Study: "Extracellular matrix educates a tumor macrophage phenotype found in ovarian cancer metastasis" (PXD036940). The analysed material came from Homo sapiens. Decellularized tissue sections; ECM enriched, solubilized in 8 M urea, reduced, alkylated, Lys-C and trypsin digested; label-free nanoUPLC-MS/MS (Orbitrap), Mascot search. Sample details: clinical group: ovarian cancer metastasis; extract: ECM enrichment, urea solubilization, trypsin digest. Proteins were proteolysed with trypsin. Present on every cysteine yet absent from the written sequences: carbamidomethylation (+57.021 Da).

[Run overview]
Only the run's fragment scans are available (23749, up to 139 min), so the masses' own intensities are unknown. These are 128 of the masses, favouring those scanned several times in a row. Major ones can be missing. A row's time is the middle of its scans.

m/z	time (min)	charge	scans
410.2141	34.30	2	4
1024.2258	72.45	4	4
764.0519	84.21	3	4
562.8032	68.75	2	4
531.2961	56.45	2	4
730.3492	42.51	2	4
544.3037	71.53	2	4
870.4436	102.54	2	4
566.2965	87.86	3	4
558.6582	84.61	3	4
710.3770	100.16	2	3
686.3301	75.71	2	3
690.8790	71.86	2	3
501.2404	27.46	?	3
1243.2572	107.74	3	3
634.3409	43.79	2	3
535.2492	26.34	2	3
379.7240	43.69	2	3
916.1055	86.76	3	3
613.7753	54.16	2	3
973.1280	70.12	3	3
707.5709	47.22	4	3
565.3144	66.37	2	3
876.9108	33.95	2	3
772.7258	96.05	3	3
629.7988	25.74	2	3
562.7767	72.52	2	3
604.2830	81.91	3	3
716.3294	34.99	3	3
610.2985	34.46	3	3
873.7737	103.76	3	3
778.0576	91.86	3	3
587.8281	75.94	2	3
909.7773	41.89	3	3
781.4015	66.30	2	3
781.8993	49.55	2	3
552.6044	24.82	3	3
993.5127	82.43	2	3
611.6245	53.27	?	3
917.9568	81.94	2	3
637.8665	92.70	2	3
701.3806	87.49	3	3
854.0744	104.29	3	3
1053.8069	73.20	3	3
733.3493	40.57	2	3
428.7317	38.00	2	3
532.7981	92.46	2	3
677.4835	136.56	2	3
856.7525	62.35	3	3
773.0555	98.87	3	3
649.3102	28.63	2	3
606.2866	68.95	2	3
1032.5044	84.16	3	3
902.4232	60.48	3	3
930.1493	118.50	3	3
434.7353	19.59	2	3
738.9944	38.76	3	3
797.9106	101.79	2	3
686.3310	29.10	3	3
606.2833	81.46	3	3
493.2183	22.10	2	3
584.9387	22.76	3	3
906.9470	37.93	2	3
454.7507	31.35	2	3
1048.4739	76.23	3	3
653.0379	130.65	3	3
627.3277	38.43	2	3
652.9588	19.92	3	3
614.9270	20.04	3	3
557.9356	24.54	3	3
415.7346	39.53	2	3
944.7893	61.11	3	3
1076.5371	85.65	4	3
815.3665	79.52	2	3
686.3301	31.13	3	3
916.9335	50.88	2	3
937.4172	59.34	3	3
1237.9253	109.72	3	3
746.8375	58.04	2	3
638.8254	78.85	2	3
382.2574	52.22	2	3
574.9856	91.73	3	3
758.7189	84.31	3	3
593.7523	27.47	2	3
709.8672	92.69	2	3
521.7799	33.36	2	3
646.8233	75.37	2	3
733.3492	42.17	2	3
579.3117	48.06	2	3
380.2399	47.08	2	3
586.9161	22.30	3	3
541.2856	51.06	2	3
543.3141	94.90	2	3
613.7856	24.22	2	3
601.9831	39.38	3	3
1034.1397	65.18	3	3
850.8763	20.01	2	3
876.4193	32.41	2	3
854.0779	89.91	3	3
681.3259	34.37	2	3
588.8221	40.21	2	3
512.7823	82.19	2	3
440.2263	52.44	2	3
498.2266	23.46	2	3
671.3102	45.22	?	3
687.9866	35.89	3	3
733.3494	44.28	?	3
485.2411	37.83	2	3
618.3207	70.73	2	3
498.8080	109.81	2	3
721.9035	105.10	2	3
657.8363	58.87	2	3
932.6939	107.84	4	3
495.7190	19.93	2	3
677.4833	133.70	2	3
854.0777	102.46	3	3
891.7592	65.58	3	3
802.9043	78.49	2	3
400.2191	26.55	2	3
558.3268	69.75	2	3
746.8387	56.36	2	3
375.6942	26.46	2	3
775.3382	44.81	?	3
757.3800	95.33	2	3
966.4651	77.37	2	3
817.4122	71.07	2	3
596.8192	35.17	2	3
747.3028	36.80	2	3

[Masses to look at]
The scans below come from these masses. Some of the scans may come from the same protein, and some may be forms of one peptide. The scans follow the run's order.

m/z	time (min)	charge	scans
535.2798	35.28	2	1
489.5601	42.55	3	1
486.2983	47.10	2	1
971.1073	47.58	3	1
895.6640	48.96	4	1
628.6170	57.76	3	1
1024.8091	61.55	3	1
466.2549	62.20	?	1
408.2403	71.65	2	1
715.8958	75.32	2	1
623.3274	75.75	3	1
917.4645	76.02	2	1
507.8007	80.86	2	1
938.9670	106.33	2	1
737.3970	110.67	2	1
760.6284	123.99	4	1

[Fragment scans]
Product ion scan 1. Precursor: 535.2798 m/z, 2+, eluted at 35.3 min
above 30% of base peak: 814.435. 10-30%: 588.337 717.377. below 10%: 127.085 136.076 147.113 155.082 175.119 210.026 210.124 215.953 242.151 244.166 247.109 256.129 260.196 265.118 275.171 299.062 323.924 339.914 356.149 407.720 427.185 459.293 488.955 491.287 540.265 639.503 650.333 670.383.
Peak annotations: 147.113: y1 +K, 275.171: y2 +Q, 459.293: y4 +AI, 588.337: y5 +E, 717.377: y6 +E, 814.435: y7 +P, 407.720: y7(2+), 155.082: b2 +GP, 256.129: b3 +T, 127.085: a2, 242.151: int(IQ), 356.149: int(PEE), 427.185: int(PEEA), 540.265: int(PEEAI)
Best candidate: GPTPEEAIQK, confident, 99%

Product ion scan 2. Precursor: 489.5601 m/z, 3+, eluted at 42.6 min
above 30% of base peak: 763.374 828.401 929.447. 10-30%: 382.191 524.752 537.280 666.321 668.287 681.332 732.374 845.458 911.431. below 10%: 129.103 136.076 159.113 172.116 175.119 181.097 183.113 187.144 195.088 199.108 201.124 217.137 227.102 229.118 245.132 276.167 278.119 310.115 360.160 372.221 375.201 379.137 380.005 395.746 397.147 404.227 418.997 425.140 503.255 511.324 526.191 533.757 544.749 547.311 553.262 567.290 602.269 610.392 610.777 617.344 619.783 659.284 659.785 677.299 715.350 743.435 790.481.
Peak annotations: 175.119: y1 +R, 276.167: y2 +T, 404.227: y3 +Q, 567.290: y4 +Y, 681.332: y5 +N, 828.401: y6 +F, 929.447: y7 +T, 533.757: y8(2+) +H, 619.783: y10(2+) +DG, 677.299: y11(2+) +D, 229.118: b2 +LD, 911.431: y7-18, 524.752: y8-18(2+), 553.262: y9-18(2+), 610.777: y10-18(2+), 668.287: y11-18(2+), 201.124: a2, 195.088: int(GH), 310.115: int(DGH), 425.140: int(DDGH), 136.076: Y immonium
Best candidate: LDDGHTFNYQTR, confident, 99%

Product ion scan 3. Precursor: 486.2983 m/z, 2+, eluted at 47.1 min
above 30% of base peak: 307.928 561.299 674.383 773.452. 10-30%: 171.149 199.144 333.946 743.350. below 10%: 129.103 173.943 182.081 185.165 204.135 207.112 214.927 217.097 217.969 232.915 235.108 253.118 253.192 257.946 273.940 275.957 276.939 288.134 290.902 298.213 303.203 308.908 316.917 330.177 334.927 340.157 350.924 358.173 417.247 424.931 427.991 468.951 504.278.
Peak annotations: 204.135: y2 +GK, 303.203: y3 +V, 417.247: y5 +GG, 504.278: y6 +S, 561.299: y7 +G, 674.383: y8 +L, 773.452: y9 +V, 199.144: b2 +VV, 298.213: b3 +V, 129.103: y1-18, 171.149: a2
Best candidate: VVVLGSGGVGK, confident, 99%

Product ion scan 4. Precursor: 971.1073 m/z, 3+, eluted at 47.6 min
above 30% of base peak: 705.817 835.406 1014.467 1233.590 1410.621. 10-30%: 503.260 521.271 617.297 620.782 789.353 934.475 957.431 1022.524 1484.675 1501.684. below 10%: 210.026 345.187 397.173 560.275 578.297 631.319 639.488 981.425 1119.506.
Peak annotations: 345.187: y3 +P(+15.99)GR, 503.260: y5 +GT, 789.353: y8 +GND, 957.431: y10 +PA, 1014.467: y11 +G, 620.782: y13(2+) +PE, 1410.621: y15 +P(+15.99)G, 705.817: y15(2+), 521.271: b6, 578.297: b7 +G, 1119.506: b13, 1501.684: b17, 560.275: b7-18, 1484.675: b17-17, 397.173: int(EP(+15.99)GP)
Best candidate: GPP(+15.99)GPVGP(+15.99)P(+15.99)GSNGPVGEP(+15.99)GPEGPAGNDGTP(+15.99)GR, doubtful, 35% / something else, leaning, 65%

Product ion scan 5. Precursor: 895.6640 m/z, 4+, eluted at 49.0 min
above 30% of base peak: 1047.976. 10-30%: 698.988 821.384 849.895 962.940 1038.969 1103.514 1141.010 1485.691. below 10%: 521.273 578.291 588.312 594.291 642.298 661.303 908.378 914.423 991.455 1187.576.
Peak annotations: 588.312: y6, 1187.576: y12, 594.291: y12(2+), 821.384: y17(2+), 849.895: y18(2+) +G, 914.423: y19(2+) +E, 962.940: y20(2+) +P, 642.298: y20(3+), 991.455: y21(2+) +G, 661.303: y21(3+), 1047.976: y22(2+) +P(+15.99), 698.988: y22(3+), 1141.010: y24(2+) +GE, 521.273: b6, 578.291: b7 +G, 1103.514: b13, 1485.691: b17, 1038.969: y22-18(2+)
Best candidate: GPP(+15.99)GPVGP(+15.99)PGSNGPVGEP(+15.99)GPEGPAGNDGTP(+15.99)GRDGAVGER, doubtful, 15% / GP(+15.99)PGPVGPP(+15.99)GSNGPVGEP(+15.99)GPEGPAGNDGTP(+15.99)GRDGAVGER, doubtful, 15% / something else, leaning, 70%

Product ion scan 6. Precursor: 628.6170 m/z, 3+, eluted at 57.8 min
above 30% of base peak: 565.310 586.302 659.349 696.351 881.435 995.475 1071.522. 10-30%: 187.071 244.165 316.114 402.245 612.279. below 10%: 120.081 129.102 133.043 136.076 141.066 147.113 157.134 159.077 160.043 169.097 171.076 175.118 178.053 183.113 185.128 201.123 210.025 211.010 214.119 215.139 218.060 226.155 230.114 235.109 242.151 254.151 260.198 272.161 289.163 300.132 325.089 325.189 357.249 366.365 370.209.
Peak annotations: 175.118: y1 +R, 289.163: y2 +N, 402.245: y3 +L, 565.310: y4 +Y, 696.351: y5 +M, 881.435: y7 +GQ, 995.475: y8 +N, 187.071: b2 +GE, 316.114: b3 +E, 159.077: a2, 157.134: int(IA-28), 185.128: int(IA), 230.114: int(TQ), 300.132: int(QNG), 133.043: C(cam) immonium, 136.076: Y immonium
Best candidate: GEEIACTQNGQMYLNR, confident, 99%

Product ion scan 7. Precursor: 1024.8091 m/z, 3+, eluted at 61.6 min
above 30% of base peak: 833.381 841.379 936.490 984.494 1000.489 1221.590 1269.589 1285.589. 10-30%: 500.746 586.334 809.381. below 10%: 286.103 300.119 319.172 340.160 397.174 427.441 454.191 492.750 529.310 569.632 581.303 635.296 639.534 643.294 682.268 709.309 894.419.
Peak annotations: 319.172: y3 +GSR, 529.310: y5 +PI, 586.334: y6 +G, 1000.489: y10, 500.746: y10(2+), 1285.589: y13 +P(+15.99)GD, 643.294: y13(2+), 841.379: y17(2+), 340.160: b4, 581.303: b6 +LQ, 936.490: y10-64, 1221.590: y13-64, 809.381: y17-64(2+), 286.103: int(P(+15.99)GD), 300.119: int(P(+15.99)GE), 397.174: int(PP(+15.99)GE)
Best candidate: GPQGLQGQQGGAGPTGPP(+15.99)GEP(+15.99)GDP(+15.99)GPM(+15.99)GPIGSR, doubtful, 10% / GPQGLQGQQGGAGP(+15.99)TGPP(+15.99)GEP(+15.99)GDP(+15.99)GPMGPIGSR, doubtful, 5% / GPQGLQGQQGGAGPTGP(+15.99)P(+15.99)GEP(+15.99)GDP(+15.99)GPMGPIGSR, doubtful, 5% / GPQGLQGQQGGAGPTGPP(+15.99)GEP(+15.99)GDP(+15.99)GP(+15.99)MGPIGSR, doubtful, 5% / something else, leaning, 75%

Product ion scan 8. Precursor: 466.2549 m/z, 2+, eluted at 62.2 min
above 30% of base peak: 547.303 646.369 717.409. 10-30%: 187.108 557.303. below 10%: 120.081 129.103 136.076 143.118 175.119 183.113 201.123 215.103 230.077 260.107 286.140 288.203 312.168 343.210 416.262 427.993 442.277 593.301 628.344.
Peak annotations: 175.119: y1 +R, 288.203: y2 +L, 416.262: y3 +Q, 547.303: y4 +M, 646.369: y5 +V, 717.409: y6 +A, 215.103: b2 +DV, 286.140: b3 +A, 187.108: a2, 260.107: int(MQ)
Best candidate: DVAVMQLR, confident, 99%

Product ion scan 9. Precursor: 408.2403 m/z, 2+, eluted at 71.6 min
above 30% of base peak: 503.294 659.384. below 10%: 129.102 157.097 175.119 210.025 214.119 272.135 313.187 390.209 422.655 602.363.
Peak annotations: 175.119: y1 +R, 390.209: y3 +TN, 503.294: y4 +I, 602.363: y5 +V, 659.384: y6 +G, 157.097: b1 +(+43.01)-I, 214.119: b2 +G, 313.187: b3 +V, 272.135: y2-17, 129.102: a1
Best candidate: (+43.01)-IGVITNR, fairly confident, 85% / something else, doubtful, 15%

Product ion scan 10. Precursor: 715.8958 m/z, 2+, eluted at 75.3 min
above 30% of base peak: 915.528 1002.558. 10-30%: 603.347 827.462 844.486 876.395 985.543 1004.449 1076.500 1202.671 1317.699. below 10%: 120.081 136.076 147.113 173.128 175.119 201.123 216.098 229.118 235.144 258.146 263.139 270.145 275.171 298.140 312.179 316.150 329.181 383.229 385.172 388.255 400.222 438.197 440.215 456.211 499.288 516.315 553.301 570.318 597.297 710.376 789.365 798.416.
Peak annotations: 147.113: y1 +K, 275.171: y2 +Q, 388.255: y3 +L, 516.315: y4 +Q, 603.347: y5 +S, 844.486: y7 +QL, 915.528: y8 +A, 1002.558: y9 +S, 1202.671: y11 +SL, 1317.699: y12 +D, 229.118: b2 +ID, 316.150: b3 +S, 258.146: y2-17, 499.288: y4-17, 827.462: y7-17, 298.140: b3-18, 201.123: a2, 216.098: int(SQ), 329.181: int(QLS), 400.222: int(LSAQ)
Best candidate: IDSLSAQLSQLQK, confident, 99%

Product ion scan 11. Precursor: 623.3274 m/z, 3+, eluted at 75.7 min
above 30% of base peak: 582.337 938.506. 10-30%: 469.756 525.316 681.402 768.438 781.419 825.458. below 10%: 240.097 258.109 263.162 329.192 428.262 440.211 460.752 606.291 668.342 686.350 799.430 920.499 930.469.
Peak annotations: 329.192: y3 +GPR, 428.262: y4 +V, 525.316: y5 +P, 263.162: y5(2+), 582.337: y6 +G, 681.402: y7 +V, 768.438: y8 +S, 825.458: y9 +G, 938.506: y10 +P(+15.99), 469.756: y10(2+), 686.350: b8, 799.430: b9 +L, 930.469: b10 +M, 920.499: y10-18, 460.752: y10-18(2+), 668.342: b8-18, 781.419: b9-18, 240.097: int(P(+15.99)GS-18), 258.109: int(P(+15.99)GS)
Best candidate: SGLGSQVGLMP(+15.99)GSVGPVGPR, confident, 99%

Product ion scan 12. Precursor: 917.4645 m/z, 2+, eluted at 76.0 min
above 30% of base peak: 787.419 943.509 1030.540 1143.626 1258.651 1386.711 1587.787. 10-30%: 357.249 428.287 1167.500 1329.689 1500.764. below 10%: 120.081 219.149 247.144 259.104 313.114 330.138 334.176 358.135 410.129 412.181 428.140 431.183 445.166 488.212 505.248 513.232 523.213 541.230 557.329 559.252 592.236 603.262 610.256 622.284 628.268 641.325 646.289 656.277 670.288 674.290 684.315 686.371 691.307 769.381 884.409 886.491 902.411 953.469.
Peak annotations: 357.249: y3 +PLK, 428.287: y4 +A, 557.329: y5 +E, 686.371: y6 +E, 787.419: y7 +T, 886.491: y8 +V, 943.509: y9 +G, 1030.540: y10 +S, 1143.626: y11 +L, 1258.651: y12 +D, 1329.689: y13 +A, 1386.711: y14 +G, 1500.764: y15 +N, 1587.787: y16 +S, 247.144: b2 +VF, 334.176: b3 +S, 691.307: b7, 488.212: b5-17, 559.252: b6-17, 219.149: a2, 259.104: int(SNG), 330.138: int(SNGA), 358.135: int(NGAD), 120.081: F immonium
Best candidate: VFSNGADLSGVTEEAPLK, confident, 99%

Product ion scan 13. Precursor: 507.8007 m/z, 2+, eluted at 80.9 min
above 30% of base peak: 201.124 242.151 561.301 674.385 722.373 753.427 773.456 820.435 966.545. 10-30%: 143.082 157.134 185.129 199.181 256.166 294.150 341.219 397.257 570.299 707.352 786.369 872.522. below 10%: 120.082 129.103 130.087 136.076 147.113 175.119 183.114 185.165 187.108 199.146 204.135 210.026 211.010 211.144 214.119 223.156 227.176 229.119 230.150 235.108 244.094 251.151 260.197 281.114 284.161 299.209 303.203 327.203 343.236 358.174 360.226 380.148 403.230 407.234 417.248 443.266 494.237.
Compared with scan 3, the neutral mass is about 43.00 Da heavier. The peaks in common include that scan's y2, y3, y5, y7, y8 and y9. Shifted by that mass: that scan's b2 to 242.151, b3 to 341.219.
Peak annotations: 147.113: y1 +K, 204.135: y2 +G, 303.203: y3 +V, 360.226: y4 +G, 417.248: y5 +G, 561.301: y7 +GS, 674.385: y8 +L, 773.456: y9 +V, 872.522: y10 +V, 143.082: b1 +(+43.01)-V, 242.151: b2 +V, 341.219: b3 +V, 129.103: y1-18, 130.087: y1-17, 187.108: y2-17, 214.119: int(GGV)
Best candidate: (+43.01)-VVVLGSGGVGK, fairly confident, 85% / something else, doubtful, 15%

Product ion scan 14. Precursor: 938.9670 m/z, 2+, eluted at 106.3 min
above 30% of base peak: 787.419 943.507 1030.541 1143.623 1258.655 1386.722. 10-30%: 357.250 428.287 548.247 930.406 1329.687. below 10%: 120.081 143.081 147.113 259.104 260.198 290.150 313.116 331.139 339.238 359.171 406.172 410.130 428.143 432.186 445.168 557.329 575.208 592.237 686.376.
Relative to scan 12, this peptide measures about 43.00 Da heavier. Recurring here: scan 12's y6, y7, y9, y10, y11, y12, y13 and y14. Moved by the same mass: that scan's b2 to 290.150.
Peak annotations: 147.113: y1 +K, 260.198: y2 +L, 357.250: y3 +P, 428.287: y4 +A, 557.329: y5 +E, 686.376: y6 +E, 787.419: y7 +T, 943.507: y9 +GV, 1030.541: y10 +S, 1143.623: y11 +L, 1258.655: y12 +D, 1329.687: y13 +A, 1386.722: y14 +G, 143.081: b1 +(+43.01)-V, 290.150: b2 +F, 548.247: b5 +SNG, 339.238: y3-18, 359.171: b3-18, 259.104: int(SNG), 406.172: int(FSNG), 120.081: F immonium
Best candidate: (+43.01)-VFSNGADLSGVTEEAPLK, fairly confident, 85% / something else, doubtful, 15%

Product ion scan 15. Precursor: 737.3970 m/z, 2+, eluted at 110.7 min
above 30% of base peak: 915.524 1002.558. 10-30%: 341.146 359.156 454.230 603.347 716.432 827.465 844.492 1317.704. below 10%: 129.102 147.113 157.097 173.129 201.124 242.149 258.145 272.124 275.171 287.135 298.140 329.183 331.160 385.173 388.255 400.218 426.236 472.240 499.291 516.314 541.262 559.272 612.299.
Against scan 10, this peptide measures about 43.00 Da heavier. The peaks in common include that scan's y2, y3, y4, y5, y7, y8, y9 and y12. Shifted by that mass: scan 10's b2 to 272.124, b3 to 359.156.
Peak annotations: 147.113: y1 +K, 275.171: y2 +Q, 388.255: y3 +L, 516.314: y4 +Q, 603.347: y5 +S, 716.432: y6 +L, 844.492: y7 +Q, 915.524: y8 +A, 1002.558: y9 +S, 1317.704: y12 +DSL, 157.097: b1 +(+43.01)-I, 272.124: b2 +D, 359.156: b3 +S, 472.240: b4 +L, 559.272: b5 +S, 258.145: y2-17, 499.291: y4-17, 827.465: y7-17, 341.146: b3-18, 454.230: b4-18, 541.262: b5-18, 612.299: b6-18, 129.102: a1, 331.160: a3, 173.129: int(SL-28), 201.124: int(SL), 242.149: int(QL), 287.135: int(SAQ), 329.183: int(QLS), 400.218: int(LSAQ)
Best candidate: (+43.01)-IDSLSAQLSQLQK, fairly confident, 90%

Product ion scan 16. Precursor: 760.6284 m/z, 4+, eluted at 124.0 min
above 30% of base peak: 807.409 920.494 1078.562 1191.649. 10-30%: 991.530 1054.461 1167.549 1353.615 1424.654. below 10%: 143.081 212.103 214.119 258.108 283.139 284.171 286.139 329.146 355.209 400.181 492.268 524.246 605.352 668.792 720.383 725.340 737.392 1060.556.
Peak annotations: 284.171: y2 +HK, 355.209: y3 +A, 492.268: y4 +H, 605.352: y5 +L, 720.383: y6 +D, 807.409: y7 +S, 920.494: y8 +L, 991.530: y9 +A, 1078.562: y10 +S, 1191.649: y11 +L, 737.392: y14(2+) +PNA, 143.081: b1 +(+43.01)-V, 214.119: b2 +A, 329.146: b3 +D, 400.181: b4 +A, 1060.556: y10-18, 212.103: int(PN), 258.108: int(ADA), 283.139: int(PNA)
Best candidate: (+43.01)-VADALTNAVAHVDDMPNALSALSDLHAHK, fairly confident, 90%

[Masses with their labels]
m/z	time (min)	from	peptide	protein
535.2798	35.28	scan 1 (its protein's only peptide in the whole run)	GPTPEEAIQK	CHMP4A (rests on one peptide)
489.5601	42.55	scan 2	LDDGHTFNYQTR	GANAB
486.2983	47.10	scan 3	VVVLGSGGVGK	RAP2B (or a close relative)
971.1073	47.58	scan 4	GPP(+15.99)GPVGP(+15.99)P(+15.99)GSNGPVGEP(+15.99)GPEGPAGNDGTP(+15.99)GR (only a guess)	COL5A2, if the peptide is right
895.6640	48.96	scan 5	GPP(+15.99)GPVGP(+15.99)PGSNGPVGEP(+15.99)GPEGPAGNDGTP(+15.99)GRDGAVGER (only a guess)	COL5A2, if the peptide is right
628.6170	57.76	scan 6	GEEIACTQNGQMYLNR	COL5A2
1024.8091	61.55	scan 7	GPQGLQGQQGGAGPTGPP(+15.99)GEP(+15.99)GDP(+15.99)GPM(+15.99)GPIGSR (only a guess)	COL5A2, if the peptide is right
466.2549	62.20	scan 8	DVAVMQLR	COPA
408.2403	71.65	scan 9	(+43.01)-IGVITNR	RPS4X
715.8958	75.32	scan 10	IDSLSAQLSQLQK	LMNA
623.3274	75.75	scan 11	SGLGSQVGLMP(+15.99)GSVGPVGPR	COL5A2
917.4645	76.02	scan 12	VFSNGADLSGVTEEAPLK	SERPINA1
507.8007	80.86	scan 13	(+43.01)-VVVLGSGGVGK	RAP2B (or a close relative)
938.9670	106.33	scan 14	(+43.01)-VFSNGADLSGVTEEAPLK	SERPINA1
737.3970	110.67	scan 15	(+43.01)-IDSLSAQLSQLQK	LMNA
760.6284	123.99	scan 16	(+43.01)-VADALTNAVAHVDDMPNALSALSDLHAHK	HBA1 (or a close relative)

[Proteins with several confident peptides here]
- Scans 6 and 11: 2 peptides of Collagen alpha-2(V) chain (COL5A2, P05997). These scans cover residues 36-51 and 202-221 of its 1499 residues. Scans 4, 5 and 7 may belong here too.